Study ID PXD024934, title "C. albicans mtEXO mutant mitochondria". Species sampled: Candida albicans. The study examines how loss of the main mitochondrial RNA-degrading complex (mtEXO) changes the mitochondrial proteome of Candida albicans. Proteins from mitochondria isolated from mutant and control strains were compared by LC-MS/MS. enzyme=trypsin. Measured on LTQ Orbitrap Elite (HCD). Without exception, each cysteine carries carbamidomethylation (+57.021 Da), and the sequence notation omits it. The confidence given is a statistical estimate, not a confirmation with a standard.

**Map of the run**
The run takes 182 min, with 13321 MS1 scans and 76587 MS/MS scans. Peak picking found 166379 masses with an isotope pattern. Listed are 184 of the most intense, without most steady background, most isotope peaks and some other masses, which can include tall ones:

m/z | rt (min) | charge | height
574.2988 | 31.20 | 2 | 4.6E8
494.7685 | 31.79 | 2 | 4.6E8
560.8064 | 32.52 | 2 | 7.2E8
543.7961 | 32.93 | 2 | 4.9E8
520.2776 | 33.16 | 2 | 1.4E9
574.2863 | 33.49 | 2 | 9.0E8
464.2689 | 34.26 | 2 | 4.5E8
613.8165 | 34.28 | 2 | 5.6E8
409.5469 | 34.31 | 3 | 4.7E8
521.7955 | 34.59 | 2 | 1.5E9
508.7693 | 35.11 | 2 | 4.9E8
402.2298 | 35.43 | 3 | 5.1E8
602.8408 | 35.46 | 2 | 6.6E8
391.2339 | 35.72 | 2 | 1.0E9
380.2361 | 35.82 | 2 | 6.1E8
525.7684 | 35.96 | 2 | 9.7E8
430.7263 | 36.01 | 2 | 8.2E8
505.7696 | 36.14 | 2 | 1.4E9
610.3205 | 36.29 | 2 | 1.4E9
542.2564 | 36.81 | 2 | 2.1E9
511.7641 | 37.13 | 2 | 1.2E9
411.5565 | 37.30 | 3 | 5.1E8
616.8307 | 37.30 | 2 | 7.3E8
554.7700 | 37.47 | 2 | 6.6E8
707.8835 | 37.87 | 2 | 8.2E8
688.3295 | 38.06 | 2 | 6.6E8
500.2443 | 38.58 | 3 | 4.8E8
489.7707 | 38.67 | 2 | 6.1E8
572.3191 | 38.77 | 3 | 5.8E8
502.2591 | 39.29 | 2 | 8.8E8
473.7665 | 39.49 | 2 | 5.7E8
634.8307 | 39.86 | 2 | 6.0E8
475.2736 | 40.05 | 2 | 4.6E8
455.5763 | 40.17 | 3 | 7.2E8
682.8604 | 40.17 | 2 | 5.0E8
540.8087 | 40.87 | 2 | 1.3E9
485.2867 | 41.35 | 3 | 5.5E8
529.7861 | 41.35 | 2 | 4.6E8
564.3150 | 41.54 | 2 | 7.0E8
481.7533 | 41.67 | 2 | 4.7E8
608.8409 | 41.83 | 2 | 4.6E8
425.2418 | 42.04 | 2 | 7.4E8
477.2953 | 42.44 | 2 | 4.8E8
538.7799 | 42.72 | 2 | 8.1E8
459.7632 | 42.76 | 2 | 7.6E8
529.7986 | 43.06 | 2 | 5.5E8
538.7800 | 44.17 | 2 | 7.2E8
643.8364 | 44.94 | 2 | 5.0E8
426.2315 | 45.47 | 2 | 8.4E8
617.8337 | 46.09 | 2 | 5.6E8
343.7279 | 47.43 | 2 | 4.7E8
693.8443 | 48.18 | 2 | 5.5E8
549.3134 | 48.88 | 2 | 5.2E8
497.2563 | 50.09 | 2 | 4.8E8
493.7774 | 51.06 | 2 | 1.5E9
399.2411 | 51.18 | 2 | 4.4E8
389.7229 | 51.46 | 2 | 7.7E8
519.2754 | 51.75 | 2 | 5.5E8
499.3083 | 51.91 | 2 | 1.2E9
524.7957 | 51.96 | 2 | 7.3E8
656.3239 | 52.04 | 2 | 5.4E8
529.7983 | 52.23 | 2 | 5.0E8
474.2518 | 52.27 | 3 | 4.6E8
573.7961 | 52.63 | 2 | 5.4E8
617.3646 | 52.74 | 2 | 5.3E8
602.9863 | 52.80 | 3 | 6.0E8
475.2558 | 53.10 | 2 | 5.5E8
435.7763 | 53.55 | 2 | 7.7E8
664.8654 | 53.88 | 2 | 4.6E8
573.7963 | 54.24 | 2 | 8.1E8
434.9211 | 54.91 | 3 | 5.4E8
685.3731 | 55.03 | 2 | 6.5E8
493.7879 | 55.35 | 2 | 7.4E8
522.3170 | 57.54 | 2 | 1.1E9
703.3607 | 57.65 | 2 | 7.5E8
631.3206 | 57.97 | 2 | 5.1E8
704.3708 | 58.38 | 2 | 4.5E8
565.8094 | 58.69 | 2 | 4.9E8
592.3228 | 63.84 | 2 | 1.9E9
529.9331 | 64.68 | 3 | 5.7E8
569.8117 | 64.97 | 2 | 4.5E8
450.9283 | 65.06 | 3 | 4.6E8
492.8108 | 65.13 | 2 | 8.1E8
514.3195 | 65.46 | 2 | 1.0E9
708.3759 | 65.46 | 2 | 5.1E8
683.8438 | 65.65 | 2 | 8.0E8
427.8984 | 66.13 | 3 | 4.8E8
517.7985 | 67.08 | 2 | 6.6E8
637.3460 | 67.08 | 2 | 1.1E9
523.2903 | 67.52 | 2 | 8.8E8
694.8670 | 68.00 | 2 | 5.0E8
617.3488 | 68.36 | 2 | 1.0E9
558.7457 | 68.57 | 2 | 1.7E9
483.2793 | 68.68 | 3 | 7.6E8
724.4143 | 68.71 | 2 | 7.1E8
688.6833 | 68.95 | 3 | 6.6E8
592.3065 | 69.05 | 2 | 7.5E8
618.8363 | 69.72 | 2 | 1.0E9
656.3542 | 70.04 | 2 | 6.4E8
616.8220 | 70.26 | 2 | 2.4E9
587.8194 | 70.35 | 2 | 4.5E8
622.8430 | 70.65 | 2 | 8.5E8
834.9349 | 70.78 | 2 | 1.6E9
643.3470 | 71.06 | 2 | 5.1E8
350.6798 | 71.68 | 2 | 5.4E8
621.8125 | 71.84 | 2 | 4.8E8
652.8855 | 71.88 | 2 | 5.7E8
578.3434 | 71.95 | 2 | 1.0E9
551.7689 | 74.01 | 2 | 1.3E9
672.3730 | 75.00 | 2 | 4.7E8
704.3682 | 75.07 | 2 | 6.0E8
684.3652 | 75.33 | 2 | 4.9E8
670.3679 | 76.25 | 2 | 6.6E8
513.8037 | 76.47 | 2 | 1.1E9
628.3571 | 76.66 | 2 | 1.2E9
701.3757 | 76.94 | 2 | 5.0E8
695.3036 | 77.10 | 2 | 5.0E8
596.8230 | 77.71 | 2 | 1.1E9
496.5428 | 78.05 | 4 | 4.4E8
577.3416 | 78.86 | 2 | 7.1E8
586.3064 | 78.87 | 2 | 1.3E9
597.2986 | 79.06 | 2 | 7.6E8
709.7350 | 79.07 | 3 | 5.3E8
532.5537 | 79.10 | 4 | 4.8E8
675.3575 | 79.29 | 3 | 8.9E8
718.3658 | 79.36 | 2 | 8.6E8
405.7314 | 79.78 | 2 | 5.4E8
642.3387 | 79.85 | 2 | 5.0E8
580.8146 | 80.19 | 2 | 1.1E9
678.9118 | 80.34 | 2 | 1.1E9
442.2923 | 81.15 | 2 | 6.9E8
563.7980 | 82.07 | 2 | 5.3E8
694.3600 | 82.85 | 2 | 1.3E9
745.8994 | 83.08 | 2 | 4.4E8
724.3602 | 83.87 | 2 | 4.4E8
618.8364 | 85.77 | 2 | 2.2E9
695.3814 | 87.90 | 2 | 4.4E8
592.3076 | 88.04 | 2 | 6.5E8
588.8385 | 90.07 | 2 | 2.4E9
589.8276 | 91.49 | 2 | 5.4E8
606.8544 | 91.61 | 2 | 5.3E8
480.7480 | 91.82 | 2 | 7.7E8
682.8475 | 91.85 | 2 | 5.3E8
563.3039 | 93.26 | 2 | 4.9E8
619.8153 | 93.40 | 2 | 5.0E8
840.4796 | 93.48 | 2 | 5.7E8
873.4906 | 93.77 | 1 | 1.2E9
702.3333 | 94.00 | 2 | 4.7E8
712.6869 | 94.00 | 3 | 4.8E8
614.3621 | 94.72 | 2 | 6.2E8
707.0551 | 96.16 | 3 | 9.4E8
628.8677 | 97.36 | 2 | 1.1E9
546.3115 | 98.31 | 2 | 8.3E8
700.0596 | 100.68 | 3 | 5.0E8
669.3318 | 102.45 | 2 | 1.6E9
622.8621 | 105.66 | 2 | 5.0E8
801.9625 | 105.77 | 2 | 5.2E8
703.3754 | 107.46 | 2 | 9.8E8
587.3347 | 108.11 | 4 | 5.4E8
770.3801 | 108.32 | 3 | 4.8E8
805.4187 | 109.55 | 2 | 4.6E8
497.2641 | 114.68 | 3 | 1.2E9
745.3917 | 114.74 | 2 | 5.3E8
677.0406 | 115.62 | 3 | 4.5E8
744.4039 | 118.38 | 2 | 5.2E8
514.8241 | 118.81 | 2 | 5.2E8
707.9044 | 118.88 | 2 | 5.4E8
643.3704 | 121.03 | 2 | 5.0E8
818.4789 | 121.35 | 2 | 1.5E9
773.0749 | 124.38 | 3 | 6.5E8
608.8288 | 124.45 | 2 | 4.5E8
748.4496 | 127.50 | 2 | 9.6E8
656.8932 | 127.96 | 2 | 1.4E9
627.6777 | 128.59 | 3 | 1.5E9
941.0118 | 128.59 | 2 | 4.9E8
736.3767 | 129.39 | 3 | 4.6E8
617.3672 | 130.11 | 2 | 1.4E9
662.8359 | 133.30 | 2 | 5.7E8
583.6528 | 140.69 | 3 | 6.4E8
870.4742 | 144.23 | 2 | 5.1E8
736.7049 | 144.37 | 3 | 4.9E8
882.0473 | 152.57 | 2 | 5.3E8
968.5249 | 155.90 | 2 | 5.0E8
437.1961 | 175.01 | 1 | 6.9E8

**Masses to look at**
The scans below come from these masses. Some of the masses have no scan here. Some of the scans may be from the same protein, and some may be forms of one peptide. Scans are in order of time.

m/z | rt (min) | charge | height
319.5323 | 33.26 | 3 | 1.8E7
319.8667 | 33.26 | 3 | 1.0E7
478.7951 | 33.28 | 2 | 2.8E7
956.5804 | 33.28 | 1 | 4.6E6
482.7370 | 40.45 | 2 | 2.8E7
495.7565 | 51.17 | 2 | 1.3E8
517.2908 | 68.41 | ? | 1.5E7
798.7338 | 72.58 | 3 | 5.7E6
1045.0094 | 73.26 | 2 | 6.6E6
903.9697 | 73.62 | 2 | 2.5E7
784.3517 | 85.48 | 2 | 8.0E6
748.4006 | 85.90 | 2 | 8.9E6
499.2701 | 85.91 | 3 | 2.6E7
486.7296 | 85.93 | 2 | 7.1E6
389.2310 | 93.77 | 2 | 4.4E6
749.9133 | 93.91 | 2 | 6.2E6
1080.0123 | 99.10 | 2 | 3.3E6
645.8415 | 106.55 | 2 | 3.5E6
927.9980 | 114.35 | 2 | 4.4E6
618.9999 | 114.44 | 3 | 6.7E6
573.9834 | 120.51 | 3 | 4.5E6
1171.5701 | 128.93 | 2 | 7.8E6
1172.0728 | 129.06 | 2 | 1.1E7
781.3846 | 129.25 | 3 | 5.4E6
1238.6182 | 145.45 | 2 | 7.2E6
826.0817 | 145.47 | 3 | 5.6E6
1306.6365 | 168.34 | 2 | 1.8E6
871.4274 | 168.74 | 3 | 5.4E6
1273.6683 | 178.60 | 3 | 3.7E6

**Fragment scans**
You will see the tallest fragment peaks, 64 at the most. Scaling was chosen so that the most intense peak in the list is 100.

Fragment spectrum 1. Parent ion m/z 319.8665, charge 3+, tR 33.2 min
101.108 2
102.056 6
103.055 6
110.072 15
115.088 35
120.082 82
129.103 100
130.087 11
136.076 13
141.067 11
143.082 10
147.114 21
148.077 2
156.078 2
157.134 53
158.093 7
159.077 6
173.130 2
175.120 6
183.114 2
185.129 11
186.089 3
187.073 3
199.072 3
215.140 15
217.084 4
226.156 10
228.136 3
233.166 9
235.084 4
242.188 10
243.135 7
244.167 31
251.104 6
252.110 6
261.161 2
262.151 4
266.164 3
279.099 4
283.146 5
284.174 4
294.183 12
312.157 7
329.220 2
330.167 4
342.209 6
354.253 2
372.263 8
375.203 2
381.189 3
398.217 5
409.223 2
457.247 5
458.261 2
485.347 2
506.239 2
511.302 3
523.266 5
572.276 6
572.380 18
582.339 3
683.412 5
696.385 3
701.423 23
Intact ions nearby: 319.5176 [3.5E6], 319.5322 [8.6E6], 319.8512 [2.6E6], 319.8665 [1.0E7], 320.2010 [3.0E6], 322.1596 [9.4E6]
Suggested sequence: AAIESLKPK with an M+1 precursor
P(correct): 0.99
Competing matches: none close
From: malate dehydrogenase (oxaloacetate-decarboxylating) (MAE1, Q5A4M2)
Fragment annotation:
ion	m/z
imm K	101.108
imm E	102.056
a2	115.088
y1-H2O	129.103
y1-NH3	130.087
b2	143.082
y1	147.114
y2-H2O	226.156
y2	244.167
IES-H2O internal	312.157
SLK internal	329.220
IES internal	330.167
y6-H2O++	342.209
y3-H2O	354.253
y3	372.263
ESLK internal	458.261
y4	485.347
y5	572.380
y6-H2O	683.412
y6	701.423

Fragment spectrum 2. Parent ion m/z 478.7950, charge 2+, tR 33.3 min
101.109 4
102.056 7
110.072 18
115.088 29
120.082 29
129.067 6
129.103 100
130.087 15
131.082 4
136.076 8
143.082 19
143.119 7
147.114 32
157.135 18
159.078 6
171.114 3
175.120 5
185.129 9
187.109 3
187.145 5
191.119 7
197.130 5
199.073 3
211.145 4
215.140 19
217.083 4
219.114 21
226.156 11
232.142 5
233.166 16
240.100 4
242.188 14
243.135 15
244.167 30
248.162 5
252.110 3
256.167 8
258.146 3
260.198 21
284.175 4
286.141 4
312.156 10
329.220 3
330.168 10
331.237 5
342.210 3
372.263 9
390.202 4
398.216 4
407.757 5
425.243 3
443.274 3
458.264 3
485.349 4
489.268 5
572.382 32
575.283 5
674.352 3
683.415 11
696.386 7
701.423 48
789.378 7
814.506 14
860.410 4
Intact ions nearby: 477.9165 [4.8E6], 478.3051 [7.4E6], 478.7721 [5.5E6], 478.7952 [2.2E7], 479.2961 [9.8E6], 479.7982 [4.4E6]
Suggested sequence: AAIESLKPK
P(correct): 0.99
Competing matches: none close
From: malate dehydrogenase (oxaloacetate-decarboxylating) (MAE1, Q5A4M2)
Fragment annotation:
ion	m/z
imm K	101.109
imm E	102.056
a2	115.088
y1-H2O	129.103
y1-NH3	130.087
b2	143.082
y1	147.114
y2-H2O	226.156
y2	244.167
b3	256.167
IES-H2O internal	312.156
SLK internal	329.220
IES internal	330.168
y6-H2O++	342.210
y3	372.263
y7++	407.757
y8++	443.274
ESLK internal	458.264
y4	485.349
y5	572.382
y6-H2O	683.415
y6	701.423
y7	814.506

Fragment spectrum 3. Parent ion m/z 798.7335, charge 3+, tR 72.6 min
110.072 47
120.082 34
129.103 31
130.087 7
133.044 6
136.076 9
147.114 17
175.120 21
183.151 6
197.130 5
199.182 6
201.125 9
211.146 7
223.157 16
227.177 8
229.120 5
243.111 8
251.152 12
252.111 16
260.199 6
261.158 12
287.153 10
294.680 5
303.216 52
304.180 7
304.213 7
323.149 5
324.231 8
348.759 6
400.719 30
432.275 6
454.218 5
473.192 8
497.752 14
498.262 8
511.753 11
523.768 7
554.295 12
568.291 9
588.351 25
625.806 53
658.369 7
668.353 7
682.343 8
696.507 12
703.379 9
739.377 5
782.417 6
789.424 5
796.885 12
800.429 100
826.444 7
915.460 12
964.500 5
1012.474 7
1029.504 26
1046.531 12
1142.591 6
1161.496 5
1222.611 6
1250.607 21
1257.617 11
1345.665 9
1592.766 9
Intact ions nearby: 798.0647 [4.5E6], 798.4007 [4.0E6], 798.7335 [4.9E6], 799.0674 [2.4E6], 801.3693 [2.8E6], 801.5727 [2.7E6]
Suggested sequence: FRKPEGCFLDINDPDGIDKR with an M+2 precursor
P(correct): 0.99
Competing matches: none close
From: malate dehydrogenase (oxaloacetate-decarboxylating) (MAE1, Q5A4M2)
Fragment annotation:
ion	m/z
imm F	120.082
imm C(cam)	133.044
y1	175.120
LD-CO internal	201.125
LD internal	229.120
b2-NH3	287.153
y5++	294.680
y2	303.216
b2	304.180
y7++	400.719
b3	432.275
b8++	511.753
b9++	568.291
y5	588.351
b10++	625.806
b5	658.369
b11++	682.343
y6	703.379
b12++	739.377
y7-H2O	782.417
b13++	796.885
y7	800.429
y8	915.460
y9-NH3	1012.474
y9	1029.504
y10	1142.591
a10	1222.611
b10	1250.607
y11	1257.617
b13	1592.766

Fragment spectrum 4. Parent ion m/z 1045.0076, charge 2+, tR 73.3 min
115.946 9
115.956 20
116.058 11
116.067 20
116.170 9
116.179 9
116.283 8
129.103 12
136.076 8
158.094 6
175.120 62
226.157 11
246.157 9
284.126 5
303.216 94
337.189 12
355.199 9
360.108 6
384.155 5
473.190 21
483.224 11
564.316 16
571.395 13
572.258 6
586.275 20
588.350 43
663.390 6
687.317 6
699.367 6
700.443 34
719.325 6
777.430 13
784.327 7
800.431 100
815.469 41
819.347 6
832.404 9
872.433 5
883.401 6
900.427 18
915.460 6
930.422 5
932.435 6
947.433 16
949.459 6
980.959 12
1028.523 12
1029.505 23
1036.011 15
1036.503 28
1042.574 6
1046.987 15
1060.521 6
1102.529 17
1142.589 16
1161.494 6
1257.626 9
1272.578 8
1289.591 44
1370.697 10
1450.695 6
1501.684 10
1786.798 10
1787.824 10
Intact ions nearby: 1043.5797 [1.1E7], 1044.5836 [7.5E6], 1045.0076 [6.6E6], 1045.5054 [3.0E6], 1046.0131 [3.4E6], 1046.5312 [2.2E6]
Suggested sequence: KPEGCFLDINDPDGIDKR
P(correct): 0.99
Competing matches: none close
From: malate dehydrogenase (oxaloacetate-decarboxylating) (MAE1, Q5A4M2)
Fragment annotation:
ion	m/z
y1-NH3	158.094
y1	175.120
b2	226.157
PEG internal	284.126
y2	303.216
b3-H2O	337.189
b3	355.199
b5	572.258
y5	588.350
b6	719.325
y7	800.431
b7	832.404
y8	915.460
y16++	932.435
b8	947.433
y17++	980.959
y9	1029.505
parent-H2O++	1036.011
parent-NH3++	1036.503
b9	1060.521
y10	1142.589
y11	1257.626
b11-NH3	1272.578
b11	1289.591
y12	1370.697
b13	1501.684
b16	1786.798

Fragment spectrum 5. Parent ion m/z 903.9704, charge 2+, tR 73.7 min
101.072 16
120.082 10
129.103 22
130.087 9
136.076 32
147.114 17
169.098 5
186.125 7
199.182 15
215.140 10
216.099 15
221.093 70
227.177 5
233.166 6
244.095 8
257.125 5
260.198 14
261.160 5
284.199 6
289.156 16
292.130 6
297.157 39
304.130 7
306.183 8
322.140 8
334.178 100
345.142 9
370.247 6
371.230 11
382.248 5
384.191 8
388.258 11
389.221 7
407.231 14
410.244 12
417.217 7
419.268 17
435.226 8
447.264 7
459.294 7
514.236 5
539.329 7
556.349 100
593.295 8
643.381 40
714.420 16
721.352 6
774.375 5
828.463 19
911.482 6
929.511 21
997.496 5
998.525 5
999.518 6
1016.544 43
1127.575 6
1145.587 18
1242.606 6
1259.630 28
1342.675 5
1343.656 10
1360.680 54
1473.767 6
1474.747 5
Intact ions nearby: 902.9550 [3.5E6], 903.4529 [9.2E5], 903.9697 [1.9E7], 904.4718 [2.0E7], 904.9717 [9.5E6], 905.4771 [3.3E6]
Suggested sequence: YGLITNESTNASPAQLK
P(correct): 0.99
Competing matches: none close
From: malate dehydrogenase (oxaloacetate-decarboxylating) (MAE1, Q5A4M2)
Fragment annotation:
ion	m/z
imm Q	101.072
y1-H2O	129.103
y1-NH3	130.087
imm Y	136.076
y1	147.114
PA internal	169.098
LI-CO internal	199.182
IT internal	215.140
TN internal	216.099
b2	221.093
LI internal	227.177
NE internal	244.095
y2	260.198
GLI internal	284.199
PAQ internal	297.157
a3	306.183
b3	334.178
TNE internal	345.142
y3-H2O	370.247
y3-NH3	371.230
SPAQ internal	384.191
y3	388.258
PAQL internal	410.244
a4	419.268
b4	447.264
y4	459.294
y5	556.349
y6	643.381
y7	714.420
b7-NH3	774.375
y8	828.463
y9	929.511
y10-H2O	998.525
y10-NH3	999.518
y10	1016.544
y11-H2O	1127.575
y11	1145.587
y12-NH3	1242.606
y12	1259.630
y13-H2O	1342.675
y13-NH3	1343.656
y13	1360.680
y14	1473.767
Apparently also in the isolation window: LFQQYQYIQSQSSGK (2+), giving b2 261.160, b3 389.221, y6 593.295, y7 721.352, y9 997.496

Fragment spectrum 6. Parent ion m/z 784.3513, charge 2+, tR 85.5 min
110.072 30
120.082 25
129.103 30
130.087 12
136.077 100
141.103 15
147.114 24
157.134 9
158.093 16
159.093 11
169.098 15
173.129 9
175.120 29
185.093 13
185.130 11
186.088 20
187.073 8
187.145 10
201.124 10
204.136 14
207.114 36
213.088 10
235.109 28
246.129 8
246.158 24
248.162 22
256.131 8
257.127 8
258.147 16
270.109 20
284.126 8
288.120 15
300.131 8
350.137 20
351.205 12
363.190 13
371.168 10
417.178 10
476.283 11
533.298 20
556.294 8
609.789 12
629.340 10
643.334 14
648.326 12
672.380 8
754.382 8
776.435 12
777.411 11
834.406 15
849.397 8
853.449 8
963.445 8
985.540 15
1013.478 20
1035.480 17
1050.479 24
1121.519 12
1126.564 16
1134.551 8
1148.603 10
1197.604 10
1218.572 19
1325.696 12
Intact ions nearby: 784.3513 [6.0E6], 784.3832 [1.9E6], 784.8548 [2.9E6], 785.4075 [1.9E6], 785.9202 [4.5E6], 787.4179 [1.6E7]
Suggested sequence: no reliable match

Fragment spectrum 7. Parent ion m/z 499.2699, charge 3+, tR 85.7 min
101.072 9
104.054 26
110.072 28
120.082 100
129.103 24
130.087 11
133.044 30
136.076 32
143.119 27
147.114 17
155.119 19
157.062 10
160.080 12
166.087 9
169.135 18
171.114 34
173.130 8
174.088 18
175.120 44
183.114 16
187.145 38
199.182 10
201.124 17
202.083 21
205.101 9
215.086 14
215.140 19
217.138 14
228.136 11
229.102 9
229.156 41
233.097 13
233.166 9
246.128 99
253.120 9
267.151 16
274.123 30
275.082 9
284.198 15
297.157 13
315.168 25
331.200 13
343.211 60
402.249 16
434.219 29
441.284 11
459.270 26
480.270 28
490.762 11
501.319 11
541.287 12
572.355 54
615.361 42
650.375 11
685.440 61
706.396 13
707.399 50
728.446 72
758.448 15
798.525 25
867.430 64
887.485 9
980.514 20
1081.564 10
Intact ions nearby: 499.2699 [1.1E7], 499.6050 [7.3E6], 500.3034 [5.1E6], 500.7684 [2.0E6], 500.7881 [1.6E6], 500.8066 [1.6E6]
Suggested sequence: LGLMTLCGGIHPAR
P(correct): 0.99
Competing matches: none close
From: malate dehydrogenase (oxaloacetate-decarboxylating) (MAE1, Q5A4M2)
Fragment annotation:
ion	m/z
imm M	104.054
imm H	110.072
imm C(cam)	133.044
a2	143.119
b2	171.114
y1	175.120
GGI internal	228.136
CGG internal	275.082
b3	284.198
y3	343.211
y8++	434.219
y4	480.270
y9++	490.762
y10++	541.287
y6	650.375
y7	707.399
y8	867.430
y9	980.514
y10	1081.564

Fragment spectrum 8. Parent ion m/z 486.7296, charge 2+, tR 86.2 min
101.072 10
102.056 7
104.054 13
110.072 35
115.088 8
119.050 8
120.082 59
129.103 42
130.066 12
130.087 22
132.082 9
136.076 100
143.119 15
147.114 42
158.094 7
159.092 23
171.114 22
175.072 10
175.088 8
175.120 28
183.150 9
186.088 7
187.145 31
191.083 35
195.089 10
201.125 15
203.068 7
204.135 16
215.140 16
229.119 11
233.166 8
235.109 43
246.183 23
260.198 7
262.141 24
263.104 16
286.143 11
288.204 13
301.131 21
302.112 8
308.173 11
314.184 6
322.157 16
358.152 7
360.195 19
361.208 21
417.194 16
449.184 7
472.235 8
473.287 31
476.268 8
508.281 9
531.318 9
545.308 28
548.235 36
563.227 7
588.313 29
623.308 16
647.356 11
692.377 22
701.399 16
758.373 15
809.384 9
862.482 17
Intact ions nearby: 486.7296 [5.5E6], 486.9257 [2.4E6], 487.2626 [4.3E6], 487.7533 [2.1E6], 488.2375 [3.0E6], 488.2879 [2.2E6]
Suggested sequence: YWDFVDK
P(correct): 0.99
Competing matches: none close
From: malate dehydrogenase (oxaloacetate-decarboxylating) (MAE1, Q5A4M2)
Fragment annotation:
ion	m/z
imm F	120.082
y1-H2O	129.103
y1-NH3	130.087
imm Y	136.076
y1	147.114
imm W	159.092
y2	262.141
a2	322.157
y3	361.208
WDF internal	449.184
y4	508.281
y5	623.308
y6	809.384
Apparently also in the isolation window: KGACMPLLDLGQR (3+), giving y1 175.120, b4 417.194, y4 473.287, b5 548.235, y5 588.313, y6 701.399, b7 758.373

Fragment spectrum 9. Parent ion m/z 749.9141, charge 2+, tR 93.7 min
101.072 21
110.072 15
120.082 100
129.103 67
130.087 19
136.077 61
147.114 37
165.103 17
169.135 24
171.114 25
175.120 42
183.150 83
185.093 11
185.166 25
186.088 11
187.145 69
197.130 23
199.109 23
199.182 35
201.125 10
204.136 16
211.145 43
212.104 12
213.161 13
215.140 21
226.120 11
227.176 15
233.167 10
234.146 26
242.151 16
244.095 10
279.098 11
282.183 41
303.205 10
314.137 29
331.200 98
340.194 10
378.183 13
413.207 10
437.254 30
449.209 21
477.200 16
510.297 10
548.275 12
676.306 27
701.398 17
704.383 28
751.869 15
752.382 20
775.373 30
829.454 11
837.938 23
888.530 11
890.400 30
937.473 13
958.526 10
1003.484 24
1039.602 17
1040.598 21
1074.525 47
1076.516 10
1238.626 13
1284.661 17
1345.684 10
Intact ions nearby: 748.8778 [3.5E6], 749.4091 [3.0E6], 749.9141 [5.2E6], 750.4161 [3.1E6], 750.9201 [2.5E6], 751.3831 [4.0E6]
Suggested sequence: VLPIALDVGTNNDR with an M+2 precursor
P(correct): 0.99
Competing matches: none close
From: malate dehydrogenase (oxaloacetate-decarboxylating) (MAE1, Q5A4M2)
Fragment annotation:
ion	m/z
y1	175.120
a2	185.166
b2	213.161
y6	676.306
y7	775.373
y8	890.400
y9	1003.484
y10	1074.525
y12	1284.661

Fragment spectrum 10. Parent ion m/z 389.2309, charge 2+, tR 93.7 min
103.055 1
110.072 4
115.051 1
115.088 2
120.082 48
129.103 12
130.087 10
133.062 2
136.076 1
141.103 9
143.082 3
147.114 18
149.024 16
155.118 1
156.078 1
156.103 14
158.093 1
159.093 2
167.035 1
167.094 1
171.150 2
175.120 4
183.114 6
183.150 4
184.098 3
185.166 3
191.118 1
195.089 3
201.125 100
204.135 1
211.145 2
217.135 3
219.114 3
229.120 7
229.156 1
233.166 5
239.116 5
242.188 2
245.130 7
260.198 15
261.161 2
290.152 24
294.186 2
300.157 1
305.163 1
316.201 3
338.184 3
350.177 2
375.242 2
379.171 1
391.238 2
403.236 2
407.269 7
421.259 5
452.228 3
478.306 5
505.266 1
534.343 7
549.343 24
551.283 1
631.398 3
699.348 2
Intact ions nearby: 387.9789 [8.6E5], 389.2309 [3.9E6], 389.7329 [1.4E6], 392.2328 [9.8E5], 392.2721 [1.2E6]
Suggested sequence: DIAAFLK
P(correct): 0.99
Competing matches: none close
From: Dynein light chain (CAALFM_C201440CA, A0A1D8PGE0)
Fragment annotation:
ion	m/z
AA-CO internal	115.088
imm F	120.082
y1-H2O	129.103
y1-NH3	130.087
AA internal	143.082
y1	147.114
AF-CO internal	191.118
a2	201.125
AF internal	219.114
b2	229.120
FL-CO internal	233.166
y2-H2O	242.188
y2	260.198
FL internal	261.161
AAF internal	290.152
b3	300.157
IAAF internal	403.236
y3	407.269
y4	478.306
y5	549.343

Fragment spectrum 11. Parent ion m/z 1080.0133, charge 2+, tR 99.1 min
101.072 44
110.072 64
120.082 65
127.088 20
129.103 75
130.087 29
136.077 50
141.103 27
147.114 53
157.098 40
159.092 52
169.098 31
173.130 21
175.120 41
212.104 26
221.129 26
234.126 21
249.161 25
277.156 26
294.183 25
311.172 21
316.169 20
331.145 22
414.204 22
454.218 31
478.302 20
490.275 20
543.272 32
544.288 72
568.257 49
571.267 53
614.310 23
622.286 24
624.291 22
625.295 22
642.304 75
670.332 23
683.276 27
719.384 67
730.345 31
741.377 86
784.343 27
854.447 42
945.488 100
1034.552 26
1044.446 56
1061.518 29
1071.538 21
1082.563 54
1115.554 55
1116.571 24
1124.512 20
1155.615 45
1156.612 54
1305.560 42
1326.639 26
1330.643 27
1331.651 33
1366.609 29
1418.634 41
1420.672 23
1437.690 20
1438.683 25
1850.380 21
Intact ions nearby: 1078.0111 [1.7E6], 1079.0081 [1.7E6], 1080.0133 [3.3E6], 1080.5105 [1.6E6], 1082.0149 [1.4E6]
Suggested sequence: TFGGAHAVIFNPYTDNCFK
P(correct): 0.99
Competing matches: none close
From: Uncharacterized protein (CAALFM_C503300CA, A0A1D8PNM5)
Fragment annotation:
ion	m/z
imm H	110.072
imm F	120.082
y1-H2O	129.103
y1-NH3	130.087
imm Y	136.077
y1	147.114
NP internal	212.104
a2	221.129
y2-NH3	277.156
y2	294.183
y3	454.218
a6	543.272
y4	568.257
b6	571.267
a7	614.310
b7-H2O	624.291
b7	642.304
y5	683.276
b14-NH3++	730.345
b8	741.377
y6	784.343
b9	854.447
y8	1044.446
b11	1115.554
y10	1305.560
y11	1418.634

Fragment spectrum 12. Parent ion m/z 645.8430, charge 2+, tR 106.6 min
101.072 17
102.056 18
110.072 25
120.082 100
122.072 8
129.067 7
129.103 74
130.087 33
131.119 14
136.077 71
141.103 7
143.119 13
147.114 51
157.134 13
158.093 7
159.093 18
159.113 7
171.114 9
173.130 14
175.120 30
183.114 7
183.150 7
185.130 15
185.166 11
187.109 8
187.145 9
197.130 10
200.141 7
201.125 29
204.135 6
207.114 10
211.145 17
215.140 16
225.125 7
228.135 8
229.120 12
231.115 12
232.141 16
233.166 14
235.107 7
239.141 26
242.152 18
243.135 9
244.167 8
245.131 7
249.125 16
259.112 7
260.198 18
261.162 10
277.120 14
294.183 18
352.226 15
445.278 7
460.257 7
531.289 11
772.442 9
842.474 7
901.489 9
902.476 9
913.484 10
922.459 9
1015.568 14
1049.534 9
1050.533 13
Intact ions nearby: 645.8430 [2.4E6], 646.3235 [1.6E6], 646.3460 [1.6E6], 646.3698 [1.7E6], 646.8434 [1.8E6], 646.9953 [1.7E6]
Suggested sequence: EFLEQIALDGR
P(correct): 0.99
Competing matches: none close
From: Uncharacterized protein (CAALFM_C503300CA, A0A1D8PNM5)
Fragment annotation:
ion	m/z
imm Q	101.072
a1	102.056
imm F	120.082
y1-NH3	158.093
y1	175.120
y2	232.141
a2	249.125
b2-H2O	259.112
b2	277.120
y4	460.257
y5	531.289
y7	772.442
y8	901.489

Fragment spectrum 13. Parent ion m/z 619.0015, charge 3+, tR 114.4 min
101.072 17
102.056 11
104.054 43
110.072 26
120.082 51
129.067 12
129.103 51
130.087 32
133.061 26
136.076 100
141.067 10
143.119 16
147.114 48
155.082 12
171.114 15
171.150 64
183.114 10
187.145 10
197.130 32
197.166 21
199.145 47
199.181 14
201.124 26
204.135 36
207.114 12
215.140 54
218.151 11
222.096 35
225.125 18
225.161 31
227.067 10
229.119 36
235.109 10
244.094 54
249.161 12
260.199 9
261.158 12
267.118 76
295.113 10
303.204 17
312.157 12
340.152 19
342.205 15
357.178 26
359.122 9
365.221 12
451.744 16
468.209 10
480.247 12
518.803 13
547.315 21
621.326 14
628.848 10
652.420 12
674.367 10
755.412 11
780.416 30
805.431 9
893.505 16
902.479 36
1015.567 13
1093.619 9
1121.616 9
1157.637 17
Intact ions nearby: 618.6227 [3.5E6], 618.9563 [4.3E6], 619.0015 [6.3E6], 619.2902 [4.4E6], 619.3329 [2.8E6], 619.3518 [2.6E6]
Suggested sequence: ELDQLYGPTWHVIVGK
P(correct): 0.90
Competing matches: none close
From: Dynein light chain (CAALFM_C201440CA, A0A1D8PGE0)
Fragment annotation:
ion	m/z
imm Q	101.072
a1	102.056
imm H	110.072
y1-H2O	129.103
y1-NH3	130.087
imm Y	136.076
y1	147.114
y2	204.135
a2	215.140
b2-H2O	225.125
y3	303.204
b3-H2O	340.152
LDQ internal	357.178
b4-H2O	468.209
y9++	518.803
y10++	547.315
y11++	628.848
y6	652.420
y10	1093.619
Apparently also in the isolation window: MYADDQDLFFKDFAK (3+), giving y2 218.151, b2 295.113, y3 365.221, y4 480.247, y6 755.412, y7 902.479, y8 1015.567

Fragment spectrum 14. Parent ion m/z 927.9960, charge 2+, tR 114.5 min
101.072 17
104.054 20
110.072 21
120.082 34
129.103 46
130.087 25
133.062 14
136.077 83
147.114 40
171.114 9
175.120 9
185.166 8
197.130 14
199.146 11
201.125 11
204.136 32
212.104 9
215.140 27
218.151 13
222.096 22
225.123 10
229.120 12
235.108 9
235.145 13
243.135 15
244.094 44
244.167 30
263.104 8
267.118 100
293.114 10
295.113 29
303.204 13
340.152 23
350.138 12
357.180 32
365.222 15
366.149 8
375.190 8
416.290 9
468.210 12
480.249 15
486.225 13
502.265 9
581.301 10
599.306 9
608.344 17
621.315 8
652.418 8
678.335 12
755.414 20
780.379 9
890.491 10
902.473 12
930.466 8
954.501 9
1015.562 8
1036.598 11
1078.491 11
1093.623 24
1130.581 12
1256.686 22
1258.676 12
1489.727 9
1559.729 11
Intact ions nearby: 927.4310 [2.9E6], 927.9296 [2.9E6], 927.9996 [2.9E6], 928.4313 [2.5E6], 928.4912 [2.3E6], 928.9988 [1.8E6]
The same neutral mass as scan 13, in a different charge state and at about the same time. Recurring here: that scan's y1, y2, y3, y6 and y10.
Suggested sequence: ELDQLYGPTWHVIVGK
P(correct): 0.99
Competing matches: none close
From: Dynein light chain (CAALFM_C201440CA, A0A1D8PGE0)
Fragment annotation:
ion	m/z
imm Q	101.072
imm H	110.072
y1-H2O	129.103
y1-NH3	130.087
imm Y	136.077
y1	147.114
y2	204.136
a2	215.140
b2-H2O	225.123
b2	243.135
y3	303.204
b3-H2O	340.152
LDQ internal	357.180
y4	416.290
b4-H2O	468.210
b4	486.225
b5-H2O	581.301
b5	599.306
PTWHV internal	621.315
y6	652.418
y9	1036.598
y10	1093.623
y11	1256.686
Apparently also in the isolation window: MYADDQDLFFKDFAK (2+), giving y2 218.151, b2 295.113, y3 365.222, b3 366.149, y4 480.249, y5 608.344, y6 755.414, y8 1015.562

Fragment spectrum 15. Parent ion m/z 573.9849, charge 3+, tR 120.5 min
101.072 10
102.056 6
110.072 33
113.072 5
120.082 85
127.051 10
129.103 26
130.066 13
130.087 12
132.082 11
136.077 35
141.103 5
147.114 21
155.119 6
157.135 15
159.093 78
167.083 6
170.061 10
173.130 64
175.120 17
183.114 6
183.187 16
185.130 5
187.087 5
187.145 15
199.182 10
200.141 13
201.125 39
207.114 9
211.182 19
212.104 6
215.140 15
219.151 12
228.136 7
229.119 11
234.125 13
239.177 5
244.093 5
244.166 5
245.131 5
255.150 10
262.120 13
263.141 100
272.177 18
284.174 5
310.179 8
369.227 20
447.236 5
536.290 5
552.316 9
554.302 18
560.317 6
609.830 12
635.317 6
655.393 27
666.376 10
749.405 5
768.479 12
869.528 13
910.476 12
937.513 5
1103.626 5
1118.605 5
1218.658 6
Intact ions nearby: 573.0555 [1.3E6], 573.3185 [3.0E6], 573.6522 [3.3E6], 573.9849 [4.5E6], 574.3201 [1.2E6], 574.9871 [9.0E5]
Suggested sequence: NFNILPNYALLYHK
P(correct): 0.90
Competing matches: none close
From: Uncharacterized protein (CAALFM_C503300CA, A0A1D8PNM5)
Fragment annotation:
ion	m/z
imm H	110.072
imm F	120.082
y1-H2O	129.103
y1-NH3	130.087
imm Y	136.077
y1	147.114
a2	234.125
b2	262.120
y2	284.174
y3	447.236
y4	560.317
y9	1118.605

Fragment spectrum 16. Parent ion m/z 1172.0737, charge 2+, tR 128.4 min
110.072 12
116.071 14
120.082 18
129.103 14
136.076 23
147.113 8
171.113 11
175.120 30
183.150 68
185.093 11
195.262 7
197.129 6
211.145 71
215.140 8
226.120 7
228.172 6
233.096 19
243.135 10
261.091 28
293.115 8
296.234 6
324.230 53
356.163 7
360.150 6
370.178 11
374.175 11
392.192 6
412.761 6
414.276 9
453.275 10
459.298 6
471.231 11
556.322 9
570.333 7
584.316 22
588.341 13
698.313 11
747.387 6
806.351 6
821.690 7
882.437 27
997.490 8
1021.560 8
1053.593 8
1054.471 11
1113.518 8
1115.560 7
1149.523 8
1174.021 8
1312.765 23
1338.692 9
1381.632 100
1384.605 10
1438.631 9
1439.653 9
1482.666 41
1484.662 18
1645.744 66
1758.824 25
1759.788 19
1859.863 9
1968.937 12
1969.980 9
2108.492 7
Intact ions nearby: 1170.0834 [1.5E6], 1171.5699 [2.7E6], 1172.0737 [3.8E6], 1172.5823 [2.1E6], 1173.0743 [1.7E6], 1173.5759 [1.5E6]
Suggested sequence: EMLPIIYTPTEGDAIASYSDR with an M+1 precursor
P(correct): 0.98
Competing matches: none close
From: malate dehydrogenase (oxaloacetate-decarboxylating) (MAE1, Q5A4M2)
Fragment annotation:
ion	m/z
imm Y	136.076
y1	175.120
LP-CO internal	183.150
LP internal	211.145
a2	233.096
b2	261.091
LPI internal	324.230
b3-H2O	356.163
y3-NH3	360.150
b3	374.175
b4	471.231
a5	556.322
b5	584.316
PIIYT internal	588.341
y6	698.313
y8	882.437
y10	1054.471
y13	1381.632
y14	1482.666
y15	1645.744
y16	1758.824
y18	1968.937

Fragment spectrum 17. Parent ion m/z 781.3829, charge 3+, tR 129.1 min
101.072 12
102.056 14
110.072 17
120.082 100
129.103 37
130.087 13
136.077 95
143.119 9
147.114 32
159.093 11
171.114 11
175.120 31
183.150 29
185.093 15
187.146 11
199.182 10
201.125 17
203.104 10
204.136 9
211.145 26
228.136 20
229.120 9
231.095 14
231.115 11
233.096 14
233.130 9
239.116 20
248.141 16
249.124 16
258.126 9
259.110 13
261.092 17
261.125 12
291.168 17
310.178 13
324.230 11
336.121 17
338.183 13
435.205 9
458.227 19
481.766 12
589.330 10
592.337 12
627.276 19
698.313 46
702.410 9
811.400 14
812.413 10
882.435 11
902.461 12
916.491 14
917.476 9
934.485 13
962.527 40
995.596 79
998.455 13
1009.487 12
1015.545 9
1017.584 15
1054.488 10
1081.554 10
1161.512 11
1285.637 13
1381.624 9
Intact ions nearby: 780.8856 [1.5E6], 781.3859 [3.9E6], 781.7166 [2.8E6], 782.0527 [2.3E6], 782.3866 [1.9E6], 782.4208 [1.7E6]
Suggested sequence: EMLPIIYTPTEGDAIASYSDR
P(correct): 0.90
Competing matches: none close
From: malate dehydrogenase (oxaloacetate-decarboxylating) (MAE1, Q5A4M2)
Fragment annotation:
ion	m/z
a1	102.056
imm Y	136.077
y1	175.120
a2	233.096
b2	261.092
LPI internal	324.230
y5	627.276
y6	698.313
y7	811.400
y8	882.435
y10	1054.488
y13	1381.624

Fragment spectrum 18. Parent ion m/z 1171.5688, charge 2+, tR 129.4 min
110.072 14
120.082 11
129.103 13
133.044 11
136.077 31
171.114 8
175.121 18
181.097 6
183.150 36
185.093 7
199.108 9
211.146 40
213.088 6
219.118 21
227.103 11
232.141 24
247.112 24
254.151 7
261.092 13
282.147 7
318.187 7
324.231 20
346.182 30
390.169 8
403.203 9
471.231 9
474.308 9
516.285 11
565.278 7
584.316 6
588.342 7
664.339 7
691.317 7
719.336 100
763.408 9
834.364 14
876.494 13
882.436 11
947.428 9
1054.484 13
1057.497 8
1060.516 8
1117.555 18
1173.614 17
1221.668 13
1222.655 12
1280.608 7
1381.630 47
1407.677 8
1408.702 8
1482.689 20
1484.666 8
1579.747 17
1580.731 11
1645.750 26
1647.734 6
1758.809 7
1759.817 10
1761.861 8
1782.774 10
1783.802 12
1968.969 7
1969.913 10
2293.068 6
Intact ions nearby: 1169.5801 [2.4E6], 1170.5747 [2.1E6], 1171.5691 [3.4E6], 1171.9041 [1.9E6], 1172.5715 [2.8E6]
The same neutral mass as scan 17, in a different charge state and at about the same time. The peaks in common include that scan's b2, y1, y8, y10 and y13.
Suggested sequence: EMLPIIYTPTEGDAIASYSDR
P(correct): 0.98
Competing matches: none close
From: malate dehydrogenase (oxaloacetate-decarboxylating) (MAE1, Q5A4M2)
Fragment annotation:
ion	m/z
imm Y	136.077
y1	175.121
b2	261.092
LPI internal	324.231
a3	346.182
b4	471.231
b5	584.316
PIIYT internal	588.342
y13++	691.317
y8	882.436
y10	1054.484
y13	1381.630
y14	1482.689
y15	1645.750
y16	1758.809
y16 13C	1759.817
y18	1968.969

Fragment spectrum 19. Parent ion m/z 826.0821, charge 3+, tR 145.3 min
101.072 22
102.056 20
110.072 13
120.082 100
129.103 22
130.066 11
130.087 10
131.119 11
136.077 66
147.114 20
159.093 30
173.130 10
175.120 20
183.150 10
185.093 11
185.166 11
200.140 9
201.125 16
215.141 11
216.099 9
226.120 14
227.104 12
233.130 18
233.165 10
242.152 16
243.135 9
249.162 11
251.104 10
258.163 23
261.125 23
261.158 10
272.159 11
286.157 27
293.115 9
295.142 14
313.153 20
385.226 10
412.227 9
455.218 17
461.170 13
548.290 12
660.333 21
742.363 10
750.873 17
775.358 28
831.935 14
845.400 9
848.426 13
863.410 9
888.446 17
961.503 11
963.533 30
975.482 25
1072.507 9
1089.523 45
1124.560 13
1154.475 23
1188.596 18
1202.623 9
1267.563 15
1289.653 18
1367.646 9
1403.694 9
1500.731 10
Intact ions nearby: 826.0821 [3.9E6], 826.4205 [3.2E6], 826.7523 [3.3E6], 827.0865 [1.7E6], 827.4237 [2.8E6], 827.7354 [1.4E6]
Suggested sequence: ESFDLTGLLPSQVNSLDEQVER
P(correct): 0.90
Competing matches: none close
From: malate dehydrogenase (oxaloacetate-decarboxylating) (MAE1, Q5A4M2)
Fragment annotation:
ion	m/z
imm Q	101.072
a1	102.056
imm F	120.082
y1	175.120
y2-H2O	286.157
PSQ-H2O internal	295.142
PSQ internal	313.153
y3-H2O	385.226
b4-H2O	461.170
y5	660.333
y13-NH3++	742.363
y13++	750.873
y6	775.358
b8-H2O	845.400
b8	863.410
y7	888.446
y8	975.482
y9-NH3	1072.507
y9	1089.523
y10	1188.596
y12	1403.694
y13	1500.731

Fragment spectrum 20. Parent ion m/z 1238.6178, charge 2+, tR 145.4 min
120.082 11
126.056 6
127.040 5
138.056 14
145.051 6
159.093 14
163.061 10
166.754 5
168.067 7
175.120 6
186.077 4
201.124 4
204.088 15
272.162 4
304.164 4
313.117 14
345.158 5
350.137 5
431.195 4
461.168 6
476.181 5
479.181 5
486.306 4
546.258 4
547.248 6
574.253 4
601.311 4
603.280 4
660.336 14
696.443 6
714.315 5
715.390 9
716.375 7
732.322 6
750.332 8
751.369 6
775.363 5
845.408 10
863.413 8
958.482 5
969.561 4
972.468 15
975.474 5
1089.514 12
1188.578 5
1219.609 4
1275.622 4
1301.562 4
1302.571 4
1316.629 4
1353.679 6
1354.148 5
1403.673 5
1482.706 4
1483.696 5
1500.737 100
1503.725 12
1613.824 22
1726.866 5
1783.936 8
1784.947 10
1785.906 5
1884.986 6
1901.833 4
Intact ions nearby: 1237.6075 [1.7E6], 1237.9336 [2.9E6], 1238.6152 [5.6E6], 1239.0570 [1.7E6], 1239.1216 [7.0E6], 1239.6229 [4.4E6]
Same neutral mass as scan 19, in a different charge state and at about the same time. The peaks in common include scan 19's y1, y5, y6, y8, y9, y10, y12 and y13.
Suggested sequence: ESFDLTGLLPSQVNSLDEQVER
P(correct): 0.99
Competing matches: none close
From: malate dehydrogenase (oxaloacetate-decarboxylating) (MAE1, Q5A4M2)
Fragment annotation:
ion	m/z
imm F	120.082
y1	175.120
SL internal	201.124
LTG internal	272.162
y2	304.164
SFD internal	350.137
b4-H2O	461.168
b4	479.181
b5-H2O	574.253
y5	660.336
b7-H2O	732.322
b7	750.332
y6	775.363
b8-H2O	845.408
b8	863.413
b9-H2O	958.482
y8	975.474
y9	1089.514
y10	1188.578
y11	1316.629
y12	1403.673
y13-H2O	1482.706
y13-NH3	1483.696
y13	1500.737
y14	1613.824
y15	1726.866
y16	1783.936
y16 13C	1784.947
y17	1884.986

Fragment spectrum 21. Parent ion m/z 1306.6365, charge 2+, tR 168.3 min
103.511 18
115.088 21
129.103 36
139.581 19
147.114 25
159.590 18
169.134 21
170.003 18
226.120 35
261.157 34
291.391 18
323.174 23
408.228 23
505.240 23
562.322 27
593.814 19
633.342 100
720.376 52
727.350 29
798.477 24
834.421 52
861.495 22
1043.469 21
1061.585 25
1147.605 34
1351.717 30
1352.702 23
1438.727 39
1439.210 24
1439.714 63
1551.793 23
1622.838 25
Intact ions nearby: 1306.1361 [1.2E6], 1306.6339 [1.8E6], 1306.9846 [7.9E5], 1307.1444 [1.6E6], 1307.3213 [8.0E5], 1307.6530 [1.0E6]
Suggested sequence: LSMDGPVECALSGFSLLNSPQFNK with an M+1 precursor
P(correct): 0.90
Competing matches: none close
From: malate dehydrogenase (oxaloacetate-decarboxylating) (MAE1, Q5A4M2)
Fragment annotation:
ion	m/z
y1-H2O	129.103
y1	147.114
PQ internal	226.120
y2	261.157
y3	408.228
y5	633.342
y6	720.376
y7	834.421
y10	1147.605
y12	1351.717
y13	1438.727
y14	1551.793
y15	1622.838

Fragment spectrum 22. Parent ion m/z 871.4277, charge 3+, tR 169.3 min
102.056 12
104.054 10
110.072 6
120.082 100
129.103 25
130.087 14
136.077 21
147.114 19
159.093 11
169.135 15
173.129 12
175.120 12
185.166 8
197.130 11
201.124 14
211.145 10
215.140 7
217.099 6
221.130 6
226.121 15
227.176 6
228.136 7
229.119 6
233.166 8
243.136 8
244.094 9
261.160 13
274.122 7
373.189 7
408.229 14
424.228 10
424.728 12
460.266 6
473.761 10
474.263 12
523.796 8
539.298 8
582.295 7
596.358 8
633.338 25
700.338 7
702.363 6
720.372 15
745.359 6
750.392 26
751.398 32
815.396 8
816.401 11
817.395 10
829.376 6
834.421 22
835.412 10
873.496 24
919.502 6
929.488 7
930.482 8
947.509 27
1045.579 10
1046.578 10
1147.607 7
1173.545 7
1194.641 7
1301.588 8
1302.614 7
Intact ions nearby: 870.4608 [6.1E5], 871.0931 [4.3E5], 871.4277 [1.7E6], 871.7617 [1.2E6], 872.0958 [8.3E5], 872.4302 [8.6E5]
Suggested sequence: LSMDGPVECALSGFSLLNSPQFNK with an M+1 precursor
P(correct): 0.99
Competing matches: none close
From: malate dehydrogenase (oxaloacetate-decarboxylating) (MAE1, Q5A4M2)
Fragment annotation:
ion	m/z
imm E	102.056
imm M	104.054
imm F	120.082
y1-H2O	129.103
y1-NH3	130.087
y1	147.114
PV-CO internal	169.135
a2	173.129
PV internal	197.130
b2	201.124
PQ internal	226.121
LL internal	227.176
LN internal	228.136
VE internal	229.119
y2	261.160
PQF internal	373.189
y3	408.229
y8++	474.263
y5	633.338
b7	700.338
y6-H2O	702.363
y6	720.372
y7-H2O	816.401
y7-NH3	817.395
b8	829.376
y7	834.421
y8-H2O	929.488
y8-NH3	930.482
y8	947.509
y10	1147.607
b11	1173.545

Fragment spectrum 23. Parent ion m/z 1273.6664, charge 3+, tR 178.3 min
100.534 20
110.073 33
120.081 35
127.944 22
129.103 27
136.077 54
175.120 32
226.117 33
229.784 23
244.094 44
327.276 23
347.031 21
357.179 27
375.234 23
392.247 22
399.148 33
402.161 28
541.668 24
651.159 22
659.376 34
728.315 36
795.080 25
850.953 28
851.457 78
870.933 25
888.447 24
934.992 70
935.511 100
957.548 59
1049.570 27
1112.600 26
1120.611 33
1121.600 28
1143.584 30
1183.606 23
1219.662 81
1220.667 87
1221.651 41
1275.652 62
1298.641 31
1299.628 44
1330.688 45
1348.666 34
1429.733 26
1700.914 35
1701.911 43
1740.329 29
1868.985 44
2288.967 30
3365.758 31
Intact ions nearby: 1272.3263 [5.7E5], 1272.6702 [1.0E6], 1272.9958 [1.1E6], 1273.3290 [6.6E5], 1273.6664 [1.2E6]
Suggested sequence: DIQVLVYGAGSAGLGIADQITNHLVSHGATEEQARAR with an M+1 precursor
P(correct): 0.60
Competing matches: none close
From: malate dehydrogenase (oxaloacetate-decarboxylating) (MAE1, Q5A4M2), if the peptide is right
Fragment annotation:
ion	m/z
imm H	110.073
imm Y	136.077
y1	175.120
b3	357.179
y16++	888.447
y21-H2O++	1143.584
b29++	1429.733
b18	1700.914
b18 13C	1701.911

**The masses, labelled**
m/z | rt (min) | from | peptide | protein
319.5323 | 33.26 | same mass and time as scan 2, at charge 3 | AAIESLKPK | MAE1
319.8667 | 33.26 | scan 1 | AAIESLKPK with an M+1 precursor | MAE1
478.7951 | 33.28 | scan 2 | AAIESLKPK | MAE1
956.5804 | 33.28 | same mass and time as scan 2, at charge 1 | AAIESLKPK | MAE1
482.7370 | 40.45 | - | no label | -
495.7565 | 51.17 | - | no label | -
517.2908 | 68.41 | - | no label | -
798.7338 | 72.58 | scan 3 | FRKPEGCFLDINDPDGIDKR with an M+2 precursor | MAE1
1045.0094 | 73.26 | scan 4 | KPEGCFLDINDPDGIDKR | MAE1
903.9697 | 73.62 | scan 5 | YGLITNESTNASPAQLK | MAE1
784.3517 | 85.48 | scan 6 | no label | -
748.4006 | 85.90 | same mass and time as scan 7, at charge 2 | LGLMTLCGGIHPAR | MAE1
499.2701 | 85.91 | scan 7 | LGLMTLCGGIHPAR | MAE1
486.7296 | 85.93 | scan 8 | YWDFVDK | MAE1
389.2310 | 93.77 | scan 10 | DIAAFLK | Dynein light chain (A0A1D8PGE0)
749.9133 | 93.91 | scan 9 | VLPIALDVGTNNDR with an M+2 precursor | MAE1
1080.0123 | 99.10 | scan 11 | TFGGAHAVIFNPYTDNCFK | Uncharacterized protein (A0A1D8PNM5)
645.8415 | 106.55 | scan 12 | EFLEQIALDGR | Uncharacterized protein (A0A1D8PNM5)
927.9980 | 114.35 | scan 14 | ELDQLYGPTWHVIVGK | Dynein light chain (A0A1D8PGE0)
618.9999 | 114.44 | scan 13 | ELDQLYGPTWHVIVGK | Dynein light chain (A0A1D8PGE0)
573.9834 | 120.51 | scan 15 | NFNILPNYALLYHK | Uncharacterized protein (A0A1D8PNM5)
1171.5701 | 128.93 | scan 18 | EMLPIIYTPTEGDAIASYSDR | MAE1
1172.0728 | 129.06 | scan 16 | EMLPIIYTPTEGDAIASYSDR with an M+1 precursor | MAE1
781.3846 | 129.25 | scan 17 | EMLPIIYTPTEGDAIASYSDR | MAE1
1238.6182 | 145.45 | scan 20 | ESFDLTGLLPSQVNSLDEQVER | MAE1
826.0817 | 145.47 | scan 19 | ESFDLTGLLPSQVNSLDEQVER | MAE1
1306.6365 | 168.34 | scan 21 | LSMDGPVECALSGFSLLNSPQFNK with an M+1 precursor | MAE1
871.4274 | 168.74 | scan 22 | LSMDGPVECALSGFSLLNSPQFNK with an M+1 precursor | MAE1
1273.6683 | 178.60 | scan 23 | DIQVLVYGAGSAGLGIADQITNHLVSHGATEEQARAR with an M+1 precursor (uncertain) | MAE1, if the peptide is right

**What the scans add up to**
- Scans 1, 2, 3, 4, 5, 7, 8, 9, 16, 17, 18, 19, 20, 21 and 22: 10 peptides of malate dehydrogenase (oxaloacetate-decarboxylating) (MAE1, Q5A4M2). These scans cover residues 42-50, 54-77, 87-108, 147-187, 226-253, 273-279 and 388-404 of its 630 residues. Scan 23 may belong here too.
- Scans 10, 13 and 14: 2 peptides of Dynein light chain (CAALFM_C201440CA, A0A1D8PGE0). These scans cover residues 39-45 and 47-62 of its 91 residues.
- Scans 11, 12 and 15: 3 peptides of Uncharacterized protein (CAALFM_C503300CA, A0A1D8PNM5). These scans cover residues 227-237, 582-595 and 704-722 of its 765 residues.